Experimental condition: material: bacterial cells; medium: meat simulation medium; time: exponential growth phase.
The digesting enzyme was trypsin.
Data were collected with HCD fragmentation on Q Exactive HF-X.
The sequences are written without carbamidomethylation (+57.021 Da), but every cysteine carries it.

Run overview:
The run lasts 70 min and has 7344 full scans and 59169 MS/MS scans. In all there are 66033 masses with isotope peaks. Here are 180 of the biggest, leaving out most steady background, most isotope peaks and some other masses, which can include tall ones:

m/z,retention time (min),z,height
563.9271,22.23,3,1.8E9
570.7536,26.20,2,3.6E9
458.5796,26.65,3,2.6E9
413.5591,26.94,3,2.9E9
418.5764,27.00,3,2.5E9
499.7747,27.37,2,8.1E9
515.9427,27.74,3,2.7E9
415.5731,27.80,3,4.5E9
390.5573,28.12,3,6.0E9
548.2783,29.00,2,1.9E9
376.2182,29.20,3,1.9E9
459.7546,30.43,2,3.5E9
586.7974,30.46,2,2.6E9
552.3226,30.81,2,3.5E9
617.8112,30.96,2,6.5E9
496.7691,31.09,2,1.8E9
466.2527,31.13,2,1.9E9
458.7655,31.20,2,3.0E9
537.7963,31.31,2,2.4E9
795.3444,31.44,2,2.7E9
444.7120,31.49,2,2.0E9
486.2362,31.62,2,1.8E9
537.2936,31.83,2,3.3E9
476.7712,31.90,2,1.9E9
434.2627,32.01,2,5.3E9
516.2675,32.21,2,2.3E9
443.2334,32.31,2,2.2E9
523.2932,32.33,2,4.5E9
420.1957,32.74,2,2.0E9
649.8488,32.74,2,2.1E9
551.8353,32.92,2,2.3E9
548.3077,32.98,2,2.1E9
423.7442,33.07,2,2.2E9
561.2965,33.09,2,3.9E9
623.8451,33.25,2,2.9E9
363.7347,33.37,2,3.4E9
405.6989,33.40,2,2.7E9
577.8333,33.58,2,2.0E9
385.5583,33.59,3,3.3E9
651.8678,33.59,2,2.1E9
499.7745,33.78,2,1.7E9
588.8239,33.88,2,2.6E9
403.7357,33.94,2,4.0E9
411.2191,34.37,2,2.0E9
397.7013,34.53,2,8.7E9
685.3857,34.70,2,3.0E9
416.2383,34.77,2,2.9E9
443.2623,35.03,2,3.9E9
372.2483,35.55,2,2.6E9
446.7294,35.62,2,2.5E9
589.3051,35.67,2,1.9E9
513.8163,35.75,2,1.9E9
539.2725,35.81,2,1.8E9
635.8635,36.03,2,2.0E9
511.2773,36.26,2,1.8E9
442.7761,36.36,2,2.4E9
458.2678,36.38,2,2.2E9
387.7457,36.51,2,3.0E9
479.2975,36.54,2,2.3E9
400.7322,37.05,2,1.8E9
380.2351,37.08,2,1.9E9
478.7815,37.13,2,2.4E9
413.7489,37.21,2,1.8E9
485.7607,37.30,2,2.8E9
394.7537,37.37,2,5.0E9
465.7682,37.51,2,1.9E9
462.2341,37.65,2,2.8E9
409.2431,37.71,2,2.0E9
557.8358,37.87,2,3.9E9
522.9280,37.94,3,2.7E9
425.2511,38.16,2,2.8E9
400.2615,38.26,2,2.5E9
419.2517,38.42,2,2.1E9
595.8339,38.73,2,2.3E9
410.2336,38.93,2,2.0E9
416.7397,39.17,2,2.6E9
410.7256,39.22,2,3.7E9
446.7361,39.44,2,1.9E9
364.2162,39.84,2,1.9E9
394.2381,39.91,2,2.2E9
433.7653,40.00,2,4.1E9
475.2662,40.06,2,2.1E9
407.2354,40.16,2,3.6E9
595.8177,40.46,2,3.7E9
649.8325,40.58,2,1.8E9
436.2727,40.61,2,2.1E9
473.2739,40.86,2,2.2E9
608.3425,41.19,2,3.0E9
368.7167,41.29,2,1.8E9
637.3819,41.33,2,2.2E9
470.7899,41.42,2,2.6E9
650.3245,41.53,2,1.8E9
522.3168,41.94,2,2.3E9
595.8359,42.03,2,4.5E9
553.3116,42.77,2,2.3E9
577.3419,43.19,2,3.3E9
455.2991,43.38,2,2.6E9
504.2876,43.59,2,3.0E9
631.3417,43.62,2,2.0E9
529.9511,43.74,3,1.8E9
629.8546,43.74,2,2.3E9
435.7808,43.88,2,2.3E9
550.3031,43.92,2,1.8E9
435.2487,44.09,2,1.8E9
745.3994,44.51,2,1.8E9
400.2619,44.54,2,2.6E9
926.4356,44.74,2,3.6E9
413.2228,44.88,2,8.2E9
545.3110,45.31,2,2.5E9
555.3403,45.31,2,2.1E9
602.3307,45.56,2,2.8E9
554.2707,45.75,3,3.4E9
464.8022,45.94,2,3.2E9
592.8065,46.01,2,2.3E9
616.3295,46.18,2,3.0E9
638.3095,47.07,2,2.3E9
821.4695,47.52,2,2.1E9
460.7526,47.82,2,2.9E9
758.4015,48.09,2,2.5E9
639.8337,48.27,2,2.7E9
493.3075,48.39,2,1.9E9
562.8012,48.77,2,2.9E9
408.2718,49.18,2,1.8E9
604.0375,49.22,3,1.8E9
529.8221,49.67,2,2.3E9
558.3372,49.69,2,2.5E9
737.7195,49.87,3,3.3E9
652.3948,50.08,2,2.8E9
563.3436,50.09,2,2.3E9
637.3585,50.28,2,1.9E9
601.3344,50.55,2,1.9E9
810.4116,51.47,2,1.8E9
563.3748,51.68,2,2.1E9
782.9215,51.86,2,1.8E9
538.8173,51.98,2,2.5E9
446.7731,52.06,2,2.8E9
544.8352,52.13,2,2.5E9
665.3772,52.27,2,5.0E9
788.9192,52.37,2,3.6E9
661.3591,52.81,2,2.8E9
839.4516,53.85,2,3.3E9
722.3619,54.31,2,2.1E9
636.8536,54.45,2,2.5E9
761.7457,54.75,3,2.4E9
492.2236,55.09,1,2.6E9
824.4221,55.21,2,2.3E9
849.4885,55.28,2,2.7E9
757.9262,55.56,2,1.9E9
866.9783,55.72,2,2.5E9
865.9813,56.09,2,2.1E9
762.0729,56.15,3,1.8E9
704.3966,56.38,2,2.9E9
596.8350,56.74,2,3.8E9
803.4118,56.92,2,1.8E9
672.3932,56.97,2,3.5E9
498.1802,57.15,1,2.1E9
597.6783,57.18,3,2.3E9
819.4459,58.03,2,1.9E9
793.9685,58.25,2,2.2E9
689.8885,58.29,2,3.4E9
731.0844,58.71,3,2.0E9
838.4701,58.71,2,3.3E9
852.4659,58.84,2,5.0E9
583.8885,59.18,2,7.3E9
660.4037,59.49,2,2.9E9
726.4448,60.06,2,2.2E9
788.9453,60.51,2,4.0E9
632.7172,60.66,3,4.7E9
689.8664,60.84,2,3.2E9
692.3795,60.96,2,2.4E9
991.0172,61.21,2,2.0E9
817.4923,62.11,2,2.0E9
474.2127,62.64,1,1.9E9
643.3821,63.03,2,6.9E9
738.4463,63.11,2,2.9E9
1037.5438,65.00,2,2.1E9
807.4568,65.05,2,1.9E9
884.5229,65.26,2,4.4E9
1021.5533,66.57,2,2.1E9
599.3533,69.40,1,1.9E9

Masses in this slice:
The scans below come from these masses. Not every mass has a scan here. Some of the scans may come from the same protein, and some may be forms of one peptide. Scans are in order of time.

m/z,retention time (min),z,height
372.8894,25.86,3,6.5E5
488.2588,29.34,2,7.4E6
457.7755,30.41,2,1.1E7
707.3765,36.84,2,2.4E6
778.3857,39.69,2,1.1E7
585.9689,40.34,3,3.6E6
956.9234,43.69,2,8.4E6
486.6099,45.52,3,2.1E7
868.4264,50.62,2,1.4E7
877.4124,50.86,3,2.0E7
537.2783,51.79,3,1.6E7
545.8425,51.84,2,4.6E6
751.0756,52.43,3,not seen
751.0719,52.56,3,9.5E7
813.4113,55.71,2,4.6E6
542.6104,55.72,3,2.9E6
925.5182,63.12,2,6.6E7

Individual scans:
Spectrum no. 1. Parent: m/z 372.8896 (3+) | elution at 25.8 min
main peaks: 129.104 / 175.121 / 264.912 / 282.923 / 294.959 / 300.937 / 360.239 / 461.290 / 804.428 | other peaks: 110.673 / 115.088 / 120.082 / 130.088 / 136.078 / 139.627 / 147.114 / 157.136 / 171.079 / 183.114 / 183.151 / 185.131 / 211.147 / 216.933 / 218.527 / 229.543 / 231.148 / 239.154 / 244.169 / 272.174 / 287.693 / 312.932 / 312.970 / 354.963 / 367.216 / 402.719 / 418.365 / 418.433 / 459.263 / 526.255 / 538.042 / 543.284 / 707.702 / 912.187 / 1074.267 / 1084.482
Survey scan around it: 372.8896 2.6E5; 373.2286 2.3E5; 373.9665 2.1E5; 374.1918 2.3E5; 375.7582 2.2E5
Peak labels:
mz,ion
175.12,y1
183.11,b2-NH3
231.15,y4++
287.69,y5++
360.24,y3
367.22,precursor-NH3+++
402.72,y7++
459.26,y8++
461.29,y4
526.26,b5-NH3
543.28,b5
804.43,y7
Sequences that fit: {"KALN(deam)DLTGKR": "98%"}
Protein: Small ribosomal subunit protein uS3 (rpsC, A0A1D2KUI7)

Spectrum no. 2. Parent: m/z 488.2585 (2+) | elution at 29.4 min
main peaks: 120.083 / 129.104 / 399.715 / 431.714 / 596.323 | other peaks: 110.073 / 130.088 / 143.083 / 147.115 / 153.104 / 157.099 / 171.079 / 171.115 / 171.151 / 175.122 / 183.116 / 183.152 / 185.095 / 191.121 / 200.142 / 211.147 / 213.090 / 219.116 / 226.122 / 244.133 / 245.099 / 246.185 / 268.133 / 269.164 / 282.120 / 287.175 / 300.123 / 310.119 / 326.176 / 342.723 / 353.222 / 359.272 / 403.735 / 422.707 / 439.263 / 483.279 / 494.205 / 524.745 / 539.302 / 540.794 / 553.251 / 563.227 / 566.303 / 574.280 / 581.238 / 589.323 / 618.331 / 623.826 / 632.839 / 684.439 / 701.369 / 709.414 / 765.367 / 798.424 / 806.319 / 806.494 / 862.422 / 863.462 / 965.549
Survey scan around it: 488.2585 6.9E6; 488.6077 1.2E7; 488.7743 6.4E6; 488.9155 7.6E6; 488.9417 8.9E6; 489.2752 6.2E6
Peak labels:
mz,ion
175.12,y1
183.15,a2
211.15,b2
399.72,y7-CH4SO++
422.71,y7-H2O++
431.71,y7++
618.33,y5
701.37,y6-CH4SO
765.37,y6
798.42,y7-CH4SO
862.42,y7
Sequences that fit: {"IPM(ox)SENIR": "98%"}
Protein: Putative tRNA (cytidine(34)-2'-O)-methyltransferase (trmL, A0A1D2K9R3)

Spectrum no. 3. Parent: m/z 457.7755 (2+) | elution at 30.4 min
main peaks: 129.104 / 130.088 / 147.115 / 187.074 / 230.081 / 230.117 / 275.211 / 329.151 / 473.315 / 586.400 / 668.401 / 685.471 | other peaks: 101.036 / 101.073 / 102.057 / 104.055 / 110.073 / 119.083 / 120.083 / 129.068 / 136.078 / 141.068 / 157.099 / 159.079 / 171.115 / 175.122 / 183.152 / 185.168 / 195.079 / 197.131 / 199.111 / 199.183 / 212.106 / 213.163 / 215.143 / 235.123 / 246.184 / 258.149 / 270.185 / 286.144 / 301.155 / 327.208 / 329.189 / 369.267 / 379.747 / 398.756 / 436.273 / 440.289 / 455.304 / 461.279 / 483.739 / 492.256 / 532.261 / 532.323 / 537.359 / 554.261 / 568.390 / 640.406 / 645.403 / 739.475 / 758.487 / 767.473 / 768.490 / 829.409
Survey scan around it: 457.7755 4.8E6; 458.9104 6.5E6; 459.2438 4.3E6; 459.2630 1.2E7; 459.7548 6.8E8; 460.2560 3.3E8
Peak labels:
mz,ion
101.04,b1
102.06,E immonium
129.10,y1-H2O
130.09,y1-NH3
147.12,y1
230.08,b2
275.21,y2
301.16,a3
327.21,int. PTK
329.15,b3
398.76,y7-H2O++
455.30,y4-H2O
473.32,y4
568.39,y5-H2O
586.40,y5
685.47,y6
Sequences that fit: {"(carb)-GEVLPTKK": "90%"}
Protein: Small ribosomal subunit protein uS3 (rpsC, A0A1D2KUI7)

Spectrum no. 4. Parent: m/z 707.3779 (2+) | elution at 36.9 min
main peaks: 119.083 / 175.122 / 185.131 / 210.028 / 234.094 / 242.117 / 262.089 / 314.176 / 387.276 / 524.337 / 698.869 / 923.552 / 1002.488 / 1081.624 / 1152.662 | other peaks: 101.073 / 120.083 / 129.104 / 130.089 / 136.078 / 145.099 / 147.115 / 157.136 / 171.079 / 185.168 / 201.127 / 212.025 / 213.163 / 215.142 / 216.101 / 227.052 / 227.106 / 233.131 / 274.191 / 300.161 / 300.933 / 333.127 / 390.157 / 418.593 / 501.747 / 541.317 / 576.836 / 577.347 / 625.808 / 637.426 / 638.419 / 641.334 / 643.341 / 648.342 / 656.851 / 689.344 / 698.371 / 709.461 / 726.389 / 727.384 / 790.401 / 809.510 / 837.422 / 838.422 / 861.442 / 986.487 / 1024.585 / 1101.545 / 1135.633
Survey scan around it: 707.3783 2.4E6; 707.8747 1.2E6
Peak labels:
mz,ion
157.14,int. AL-CO
175.12,y1
185.13,int. AL
185.17,int. LV-CO
213.16,int. LV
216.10,int. TN
234.09,a2
262.09,b2
274.19,y2
333.13,b3
387.28,y3
524.34,y4
541.32,y10++
576.84,y11++
637.43,y5
648.34,y12-NH3++
656.85,y12++
698.37,precursor-H2O++
698.87,precursor-NH3++
809.51,y7
923.55,y8
1081.62,y10
1135.63,y11-NH3
1152.66,y11
Sequences that fit: {"TCAGTNTALHLVR": "99%"}
Protein: Putative tRNA (cytidine(34)-2'-O)-methyltransferase (trmL, A0A1D2K9R3)

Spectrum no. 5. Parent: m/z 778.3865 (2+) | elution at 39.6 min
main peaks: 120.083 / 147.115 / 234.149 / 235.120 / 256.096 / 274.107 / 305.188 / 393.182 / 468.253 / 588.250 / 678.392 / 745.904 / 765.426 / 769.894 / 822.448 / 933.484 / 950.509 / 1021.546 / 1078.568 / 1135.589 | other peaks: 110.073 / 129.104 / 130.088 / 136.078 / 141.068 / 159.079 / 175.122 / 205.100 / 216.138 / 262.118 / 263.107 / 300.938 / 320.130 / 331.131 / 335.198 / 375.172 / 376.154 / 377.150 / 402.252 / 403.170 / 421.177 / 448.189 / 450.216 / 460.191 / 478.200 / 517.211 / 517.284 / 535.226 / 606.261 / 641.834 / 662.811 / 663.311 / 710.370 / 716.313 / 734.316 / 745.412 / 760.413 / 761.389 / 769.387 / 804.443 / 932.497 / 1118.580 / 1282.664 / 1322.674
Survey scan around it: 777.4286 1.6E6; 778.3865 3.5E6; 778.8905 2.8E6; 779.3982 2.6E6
Peak labels:
mz,ion
120.08,F immonium
129.10,y1-H2O
130.09,y1-NH3
136.08,Y immonium
141.07,b2-H2O
147.12,y1
159.08,b2
205.10,int. FG
216.14,y2-H2O
234.15,y2
256.10,b3-H2O
263.11,int. DF
274.11,b3
305.19,y3
320.13,int. DFG
377.15,int. DFGG
393.18,a4
403.17,b4-H2O
421.18,b4
460.19,b5-H2O
468.25,y4
478.20,b5
517.21,b6-H2O
535.23,b6
588.25,b7-H2O
606.26,b7
641.83,y13++
678.39,y6
716.31,b8-H2O
734.32,b8
765.43,y7
769.39,precursor-H2O++
804.44,y8-H2O
822.45,y8
932.50,y9-H2O
933.48,y9-NH3
950.51,y9
1021.55,y10
1078.57,y11
1135.59,y12
1282.66,y13
Sequences that fit: {"GTDFGGAQGSPIYASK": "99%"}
Protein: Secreted cell wall DL-endopeptidase (CNY62_05650, A0A1D2KLN8)

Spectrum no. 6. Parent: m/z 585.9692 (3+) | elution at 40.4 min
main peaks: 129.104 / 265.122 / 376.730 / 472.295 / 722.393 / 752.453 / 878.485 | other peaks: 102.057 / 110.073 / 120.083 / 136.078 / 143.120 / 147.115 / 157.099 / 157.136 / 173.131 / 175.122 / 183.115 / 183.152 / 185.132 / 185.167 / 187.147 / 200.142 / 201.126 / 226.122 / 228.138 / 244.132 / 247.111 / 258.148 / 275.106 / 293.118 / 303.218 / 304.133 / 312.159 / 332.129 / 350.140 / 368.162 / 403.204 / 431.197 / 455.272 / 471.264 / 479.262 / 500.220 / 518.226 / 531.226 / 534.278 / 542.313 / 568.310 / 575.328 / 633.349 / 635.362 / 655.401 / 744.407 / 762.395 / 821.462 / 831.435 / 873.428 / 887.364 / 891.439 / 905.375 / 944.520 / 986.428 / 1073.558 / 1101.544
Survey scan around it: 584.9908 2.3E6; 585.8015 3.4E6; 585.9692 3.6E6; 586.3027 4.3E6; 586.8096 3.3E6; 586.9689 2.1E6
Peak labels:
mz,ion
102.06,E immonium
110.07,H immonium
136.08,Y immonium
175.12,y1
258.15,int. GTV
368.16,b3
376.73,y6++
531.23,b4
542.31,y4
655.40,y5
752.45,y6
887.36,b8-H2O
905.38,b8
986.43,b9-H2O
Sequences that fit: {"TEHYSEGTVPLH(ox)TLR": "70%"}
Protein: Small ribosomal subunit protein uS3 (rpsC, A0A1D2KUI7), if the peptide is right

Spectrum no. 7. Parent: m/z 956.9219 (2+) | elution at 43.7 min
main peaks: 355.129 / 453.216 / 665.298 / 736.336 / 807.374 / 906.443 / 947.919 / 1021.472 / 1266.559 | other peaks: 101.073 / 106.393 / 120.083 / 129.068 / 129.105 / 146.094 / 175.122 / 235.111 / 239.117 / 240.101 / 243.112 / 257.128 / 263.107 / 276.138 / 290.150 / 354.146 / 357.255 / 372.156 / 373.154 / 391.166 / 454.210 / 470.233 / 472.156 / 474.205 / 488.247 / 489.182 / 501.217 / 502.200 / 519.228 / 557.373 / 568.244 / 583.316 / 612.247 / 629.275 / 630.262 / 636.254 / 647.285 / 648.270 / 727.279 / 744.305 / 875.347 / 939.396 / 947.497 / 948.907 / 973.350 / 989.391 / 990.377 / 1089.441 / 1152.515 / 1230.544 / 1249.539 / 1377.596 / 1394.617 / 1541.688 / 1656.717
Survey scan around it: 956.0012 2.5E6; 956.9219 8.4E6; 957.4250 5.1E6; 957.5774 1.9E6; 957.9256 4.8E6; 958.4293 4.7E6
Peak labels:
mz,ion
101.07,a1
120.08,F immonium
175.12,y1
235.11,int. DF-CO
239.12,b2-H2O
240.10,b2-NH3
243.11,int. QN
257.13,b2
263.11,int. DF
276.14,int. FQ
290.15,y2
354.15,b3-H2O
355.13,b3-NH3
372.16,b3
391.17,int. QDF
453.22,y3
489.18,int. QNMD
501.22,b4-H2O
502.20,b4-NH3
519.23,b4
568.24,y4
629.28,b5-H2O
630.26,b5-NH3
647.29,b5
648.27,y5-NH3
665.30,y5
736.34,y6
744.31,b6-NH3
807.37,y7
875.35,b7-NH3
906.44,y8
947.92,precursor-H2O++
989.39,b8-H2O
990.38,b8-NH3
1021.47,y9
1089.44,b9-NH3
1152.52,y10
1230.54,b11-H2O
1249.54,y11-NH3
1266.56,y11
1377.60,y12-NH3
1394.62,y12
1541.69,y13
1656.72,y14
Sequences that fit: {"QQDFQNMDVAAPDYDR": "99%"}
Protein: Putative tRNA (cytidine(34)-2'-O)-methyltransferase (trmL, A0A1D2K9R3)

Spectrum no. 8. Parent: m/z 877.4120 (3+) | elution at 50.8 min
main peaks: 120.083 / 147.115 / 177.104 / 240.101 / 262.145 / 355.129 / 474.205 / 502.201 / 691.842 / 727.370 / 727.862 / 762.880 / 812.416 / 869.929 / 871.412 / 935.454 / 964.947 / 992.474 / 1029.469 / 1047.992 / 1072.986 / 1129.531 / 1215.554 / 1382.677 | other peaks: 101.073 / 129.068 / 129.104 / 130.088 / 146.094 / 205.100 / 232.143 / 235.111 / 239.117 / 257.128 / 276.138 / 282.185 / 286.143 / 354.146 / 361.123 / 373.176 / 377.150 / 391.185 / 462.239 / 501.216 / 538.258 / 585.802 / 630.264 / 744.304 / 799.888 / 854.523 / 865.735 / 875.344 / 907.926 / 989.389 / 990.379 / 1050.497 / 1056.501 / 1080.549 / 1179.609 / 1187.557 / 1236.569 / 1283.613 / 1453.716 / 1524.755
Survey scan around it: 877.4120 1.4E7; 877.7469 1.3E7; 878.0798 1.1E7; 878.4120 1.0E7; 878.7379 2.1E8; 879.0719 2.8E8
Relative to scan 7, the neutral mass is about 717.38 Da heavier. The peaks in common include scan 7's b2. Shifted by that mass: scan 7's y5 to 1382.68 (y11 here), y6 to 1453.72 (y12 here), y7 to 1524.76 (y13 here).
Peak labels:
mz,ion
101.07,a1
120.08,F immonium
129.10,y1-H2O
130.09,y1-NH3
147.12,y1
239.12,b2-H2O
240.10,b2-NH3
257.13,b2
262.15,y2
276.14,int. FQ
286.14,int. DVA
354.15,b3-H2O
355.13,b3-NH3
361.12,int. NMD
373.18,y3-H2O
391.19,y3
501.22,b4-H2O
502.20,b4-NH3
538.26,y4
585.80,y9++
630.26,b5-NH3
691.84,y11++
744.30,b6-NH3
762.88,y13++
812.42,y14++
869.93,y15++
871.41,precursor-H2O+++
875.34,b7-NH3
935.45,y16++
989.39,b8-H2O
990.38,b8-NH3
992.47,y17++
1047.99,y18-NH3++
1056.50,y18++
1187.56,y20++
1382.68,y11
1453.72,y12
1524.76,y13
Sequences that fit: {"QQDFQNMDVAAPDYDRVVFEDK": "99%"}
Protein: Putative tRNA (cytidine(34)-2'-O)-methyltransferase (trmL, A0A1D2K9R3)

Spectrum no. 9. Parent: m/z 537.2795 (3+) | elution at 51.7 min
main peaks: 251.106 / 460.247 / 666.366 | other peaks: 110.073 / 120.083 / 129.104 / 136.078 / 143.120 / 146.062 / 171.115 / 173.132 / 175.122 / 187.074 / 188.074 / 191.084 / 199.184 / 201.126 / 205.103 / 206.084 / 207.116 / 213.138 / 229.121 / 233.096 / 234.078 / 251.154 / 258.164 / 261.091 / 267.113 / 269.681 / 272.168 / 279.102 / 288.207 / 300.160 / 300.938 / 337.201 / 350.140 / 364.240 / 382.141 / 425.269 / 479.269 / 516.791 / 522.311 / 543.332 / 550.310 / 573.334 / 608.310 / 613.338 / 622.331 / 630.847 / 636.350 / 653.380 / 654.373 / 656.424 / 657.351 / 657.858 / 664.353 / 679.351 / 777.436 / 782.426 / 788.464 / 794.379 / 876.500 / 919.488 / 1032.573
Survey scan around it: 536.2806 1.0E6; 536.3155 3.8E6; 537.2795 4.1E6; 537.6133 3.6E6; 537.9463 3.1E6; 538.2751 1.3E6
Peak labels:
mz,ion
110.07,H immonium
136.08,Y immonium
175.12,y1
187.07,int. AD
201.13,int. DL-CO
213.14,y3++
229.12,int. DL
251.11,a2
251.15,int. LH
261.09,b2-H2O
267.11,int. HE
269.68,y4++
279.10,b2
288.21,y2
300.16,int. ADL
350.14,b3
364.24,int. LLH
382.14,int. HED
425.27,y3
460.25,y7++
479.27,int. DLLH
516.79,y8++
573.33,y9++
622.33,y10-NH3++
630.85,y10++
636.35,y5-NH3
653.38,y5
657.86,y11-NH3++
666.37,y11++
782.43,y6
919.49,y7
1032.57,y8
Sequences that fit: {"DYADLLHEDLHIR": "99%"}
Protein: Small ribosomal subunit protein uS3 (rpsC, A0A1D2KUI7)

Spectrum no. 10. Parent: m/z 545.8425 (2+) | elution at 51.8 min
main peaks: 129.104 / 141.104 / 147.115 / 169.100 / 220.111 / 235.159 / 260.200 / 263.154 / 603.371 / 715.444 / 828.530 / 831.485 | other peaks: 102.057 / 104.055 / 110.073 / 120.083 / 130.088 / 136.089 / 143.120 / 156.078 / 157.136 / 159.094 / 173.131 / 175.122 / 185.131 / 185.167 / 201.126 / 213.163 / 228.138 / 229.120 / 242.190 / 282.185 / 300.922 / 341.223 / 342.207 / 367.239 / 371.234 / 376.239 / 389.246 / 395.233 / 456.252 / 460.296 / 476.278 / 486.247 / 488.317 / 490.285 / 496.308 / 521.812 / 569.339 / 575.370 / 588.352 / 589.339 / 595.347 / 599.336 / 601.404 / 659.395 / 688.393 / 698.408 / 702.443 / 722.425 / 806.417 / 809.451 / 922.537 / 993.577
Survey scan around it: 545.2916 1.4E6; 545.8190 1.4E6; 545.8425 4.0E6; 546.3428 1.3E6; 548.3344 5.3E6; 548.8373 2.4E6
Peak labels:
mz,ion
102.06,E immonium
110.07,H immonium
129.10,y1-H2O
130.09,y1-NH3
147.12,y1
185.17,int. IV-CO
201.13,int. VE-CO
213.16,int. IV
228.14,int. IN
229.12,int. VE
235.16,a2
242.19,y2-H2O
260.20,y2
263.15,b2
341.22,int. INI
342.21,int. IVE
371.23,y3-H2O
376.24,b3
389.25,y3
456.25,int. NIVE
488.32,y4
490.29,b4
601.40,y5
603.37,b5
702.44,b6
715.44,y6
828.53,y7
831.49,b7
Sequences that fit: {"(+26)-VHINIVEIK": "85%"}
Protein: Small ribosomal subunit protein uS3 (rpsC, A0A1D2KUI7)

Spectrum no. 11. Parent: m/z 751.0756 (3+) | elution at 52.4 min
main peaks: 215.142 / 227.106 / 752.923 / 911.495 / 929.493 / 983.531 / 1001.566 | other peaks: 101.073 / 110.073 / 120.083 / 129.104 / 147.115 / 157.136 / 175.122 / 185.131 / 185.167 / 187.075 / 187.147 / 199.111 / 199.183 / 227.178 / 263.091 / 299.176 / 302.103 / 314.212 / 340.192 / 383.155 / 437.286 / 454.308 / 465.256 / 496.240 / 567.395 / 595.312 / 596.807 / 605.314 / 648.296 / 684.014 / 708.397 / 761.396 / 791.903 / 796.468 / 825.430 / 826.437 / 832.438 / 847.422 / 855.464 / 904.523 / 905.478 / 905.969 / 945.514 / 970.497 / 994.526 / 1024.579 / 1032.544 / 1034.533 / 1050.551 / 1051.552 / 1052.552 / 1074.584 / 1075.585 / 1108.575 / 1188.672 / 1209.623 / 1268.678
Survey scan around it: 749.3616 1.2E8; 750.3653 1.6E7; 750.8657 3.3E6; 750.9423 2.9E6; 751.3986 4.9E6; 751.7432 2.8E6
Peak labels:
mz,ion
101.07,Q immonium
110.07,H immonium
120.08,F immonium
175.12,y1
340.19,int. PEI
383.16,b3
465.26,y9++
496.24,b4
595.31,b5
596.81,b10-NH3++
605.31,b10++
708.40,b6
761.40,y7
832.44,y8
855.46,b7
929.49,y9
983.53,b8
1024.58,y10-H2O
1209.62,b10
1268.68,y12
Sequences that fit: {"MNHIVLFQPEIPANTGNISR": "90%"}
Protein: Putative tRNA (cytidine(34)-2'-O)-methyltransferase (trmL, A0A1D2K9R3)

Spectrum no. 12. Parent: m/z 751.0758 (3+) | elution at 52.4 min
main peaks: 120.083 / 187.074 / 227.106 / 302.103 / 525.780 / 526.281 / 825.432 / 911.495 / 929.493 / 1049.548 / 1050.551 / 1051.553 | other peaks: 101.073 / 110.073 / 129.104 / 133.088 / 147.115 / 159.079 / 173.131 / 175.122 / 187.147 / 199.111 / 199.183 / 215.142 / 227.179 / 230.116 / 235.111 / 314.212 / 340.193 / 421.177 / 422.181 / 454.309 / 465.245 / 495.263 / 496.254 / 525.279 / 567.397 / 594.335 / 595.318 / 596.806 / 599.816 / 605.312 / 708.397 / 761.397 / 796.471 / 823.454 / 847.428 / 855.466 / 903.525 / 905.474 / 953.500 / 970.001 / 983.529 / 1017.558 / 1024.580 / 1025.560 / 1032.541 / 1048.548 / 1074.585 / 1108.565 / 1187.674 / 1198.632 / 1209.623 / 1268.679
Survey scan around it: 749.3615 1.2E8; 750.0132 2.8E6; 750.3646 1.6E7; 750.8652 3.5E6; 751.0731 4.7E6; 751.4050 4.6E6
The same precursor as scan 11 and at about the same time. The peaks in common include that scan's b8, b10, b10++, y1, y7, y9, y9++ and y12.
Peak labels:
mz,ion
101.07,Q immonium
110.07,H immonium
120.08,F immonium
175.12,y1
340.19,int. PEI
465.25,y9++
595.32,b5
596.81,b10-NH3++
605.31,b10++
708.40,b6
761.40,y7
855.47,b7
929.49,y9
983.53,b8
1024.58,y10-H2O
1025.56,y10-NH3
1209.62,b10
1268.68,y12
Sequences that fit: {"MNHIVLFQPEIPANTGNISR": "90%"}
Protein: Putative tRNA (cytidine(34)-2'-O)-methyltransferase (trmL, A0A1D2K9R3)

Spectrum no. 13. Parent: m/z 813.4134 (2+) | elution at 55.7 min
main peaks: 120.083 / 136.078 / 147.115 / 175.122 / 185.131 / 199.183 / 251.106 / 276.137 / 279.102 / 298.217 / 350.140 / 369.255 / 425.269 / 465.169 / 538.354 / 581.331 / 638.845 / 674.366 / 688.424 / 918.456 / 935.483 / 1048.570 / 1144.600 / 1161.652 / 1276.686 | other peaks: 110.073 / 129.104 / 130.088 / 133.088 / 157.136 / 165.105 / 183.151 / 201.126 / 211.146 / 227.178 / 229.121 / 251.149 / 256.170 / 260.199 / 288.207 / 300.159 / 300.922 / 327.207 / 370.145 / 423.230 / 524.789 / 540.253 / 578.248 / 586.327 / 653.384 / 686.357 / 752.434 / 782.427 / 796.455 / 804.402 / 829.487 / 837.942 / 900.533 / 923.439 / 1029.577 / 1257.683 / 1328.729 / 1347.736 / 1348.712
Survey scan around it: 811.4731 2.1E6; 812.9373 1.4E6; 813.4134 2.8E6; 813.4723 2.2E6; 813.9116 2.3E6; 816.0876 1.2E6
Against scan 9, the neutral mass is about 16.00 Da heavier. The peaks in common include that scan's b2, b3, y1, y2, y3, y5 and y6. Shifted by that mass, divided by the ion's charge: scan 9's y7 to 935.48, y8 to 1048.57, y8++ to 524.79, y9++ to 581.33, y10++ to 638.85.
Peak labels:
mz,ion
110.07,H immonium
136.08,Y immonium
175.12,y1
199.18,int. LL-CO
201.13,int. DL-CO
227.18,int. LL
229.12,int. DL
251.11,a2
279.10,b2
288.21,y2
300.16,int. ADL
350.14,b3
425.27,y3
465.17,b4
524.79,y8++
538.35,y4
581.33,y9++
638.85,y10++
653.38,y5
674.37,y11++
782.43,y6
804.40,precursor-H2O++
918.46,y7-NH3
935.48,y7
1048.57,y8
1161.65,y9
1276.69,y10
Sequences that fit: {"DYADLLH(ox)EDLHIR": "90%"}
Protein: Small ribosomal subunit protein uS3 (rpsC, A0A1D2KUI7)

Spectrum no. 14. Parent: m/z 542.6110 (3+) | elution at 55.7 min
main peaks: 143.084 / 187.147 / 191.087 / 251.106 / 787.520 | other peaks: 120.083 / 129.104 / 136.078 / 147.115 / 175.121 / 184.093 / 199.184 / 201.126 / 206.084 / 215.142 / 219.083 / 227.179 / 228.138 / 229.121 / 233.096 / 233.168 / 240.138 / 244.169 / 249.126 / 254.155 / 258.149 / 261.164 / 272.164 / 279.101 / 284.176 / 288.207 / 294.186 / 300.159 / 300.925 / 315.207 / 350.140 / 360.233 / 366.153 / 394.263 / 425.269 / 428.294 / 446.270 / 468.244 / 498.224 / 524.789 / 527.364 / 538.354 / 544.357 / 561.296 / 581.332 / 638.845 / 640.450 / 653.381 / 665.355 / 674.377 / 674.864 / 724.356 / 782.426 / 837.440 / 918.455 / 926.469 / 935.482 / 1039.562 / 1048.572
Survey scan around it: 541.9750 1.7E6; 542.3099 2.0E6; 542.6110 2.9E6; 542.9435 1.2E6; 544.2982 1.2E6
The same neutral mass as scan 13, in a different charge state and at about the same time. Shared peaks include that scan's y4, y5, y6, y7, y8, y8++, y9++ and y10++.
Peak labels:
mz,ion
136.08,Y immonium
175.12,y1
251.11,a2
261.16,y4-NH3++
279.10,b2
288.21,y2
300.16,int. ADL
350.14,b3
425.27,y3
468.24,y7++
524.79,y8++
538.35,y4
581.33,y9++
638.85,y10++
653.38,y5
665.36,y11-H2O++
782.43,y6
918.46,y7-NH3
935.48,y7
1048.57,y8
Sequences that fit: {"DYADLLH(ox)EDLHIR": "90%"}
Protein: Small ribosomal subunit protein uS3 (rpsC, A0A1D2KUI7)

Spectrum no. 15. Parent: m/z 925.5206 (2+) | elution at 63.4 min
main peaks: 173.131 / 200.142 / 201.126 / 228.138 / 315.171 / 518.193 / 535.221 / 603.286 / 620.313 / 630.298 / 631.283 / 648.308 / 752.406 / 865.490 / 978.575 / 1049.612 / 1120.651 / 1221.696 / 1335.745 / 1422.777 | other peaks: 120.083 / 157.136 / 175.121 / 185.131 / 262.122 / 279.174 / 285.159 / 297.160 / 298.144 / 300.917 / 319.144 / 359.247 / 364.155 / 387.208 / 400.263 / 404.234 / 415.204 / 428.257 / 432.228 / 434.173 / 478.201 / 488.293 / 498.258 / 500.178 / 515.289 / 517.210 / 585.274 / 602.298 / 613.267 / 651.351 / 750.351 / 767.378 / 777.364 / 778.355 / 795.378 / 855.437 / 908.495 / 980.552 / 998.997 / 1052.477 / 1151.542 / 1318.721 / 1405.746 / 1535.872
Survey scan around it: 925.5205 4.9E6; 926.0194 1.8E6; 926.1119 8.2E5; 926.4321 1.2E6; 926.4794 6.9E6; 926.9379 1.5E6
Peak labels:
mz,ion
157.14,int. AI-CO
173.13,a2
175.12,y1
185.13,int. AI
200.14,int. LN-CO
201.13,b2
228.14,int. LN
297.16,b3-H2O
298.14,b3-NH3
315.17,b3
359.25,y3
364.16,int. YEA
400.26,a4
428.26,b4
488.29,y4
498.26,b5-NH3
515.29,b5
651.35,y5
752.41,y6
855.44,b9-NH3
865.49,y7
978.58,y8
1049.61,y9
1120.65,y10
1221.70,y11
1318.72,y12-NH3
1335.75,y12
1405.75,y13-NH3
1422.78,y13
1535.87,y14
Sequences that fit: {"SLNLSNTAAILTYEALR": "99%"}
Protein: Putative tRNA (cytidine(34)-2'-O)-methyltransferase (trmL, A0A1D2K9R3)

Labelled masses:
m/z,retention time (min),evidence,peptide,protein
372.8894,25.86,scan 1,KALN(deam)DLTGKR,rpsC
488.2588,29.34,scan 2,IPM(ox)SENIR,trmL
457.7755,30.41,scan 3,(carb)-GEVLPTKK,rpsC
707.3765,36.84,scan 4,TCAGTNTALHLVR,trmL
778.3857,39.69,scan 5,GTDFGGAQGSPIYASK,Secreted cell wall DL-endopeptidase (A0A1D2KLN8)
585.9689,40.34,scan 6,TEHYSEGTVPLH(ox)TLR (uncertain),"rpsC, if the peptide is right"
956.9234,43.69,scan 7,QQDFQNMDVAAPDYDR,trmL
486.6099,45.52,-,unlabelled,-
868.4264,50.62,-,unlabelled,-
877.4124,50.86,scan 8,QQDFQNMDVAAPDYDRVVFEDK,trmL
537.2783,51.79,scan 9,DYADLLHEDLHIR,rpsC
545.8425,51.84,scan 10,(+26)-VHINIVEIK,rpsC
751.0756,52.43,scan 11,MNHIVLFQPEIPANTGNISR,trmL
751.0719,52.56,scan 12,MNHIVLFQPEIPANTGNISR,trmL
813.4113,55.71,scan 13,DYADLLH(ox)EDLHIR,rpsC
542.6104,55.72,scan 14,DYADLLH(ox)EDLHIR,rpsC
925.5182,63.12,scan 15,SLNLSNTAAILTYEALR,trmL

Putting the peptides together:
- Scans 1, 3, 9, 10, 13 and 14: 4 peptides of Small ribosomal subunit protein uS3 (rpsC, A0A1D2KUI7). These scans cover residues 27-39, 88-106 and 204-211 of its 220 residues. Scan 6 may belong here too.
- Scans 2, 4, 7, 8, 11, 12 and 15: 6 peptides of Putative tRNA (cytidine(34)-2'-O)-methyltransferase (trmL, A0A1D2K9R3). These scans cover residues 2-34 and 125-171 of its 171 residues.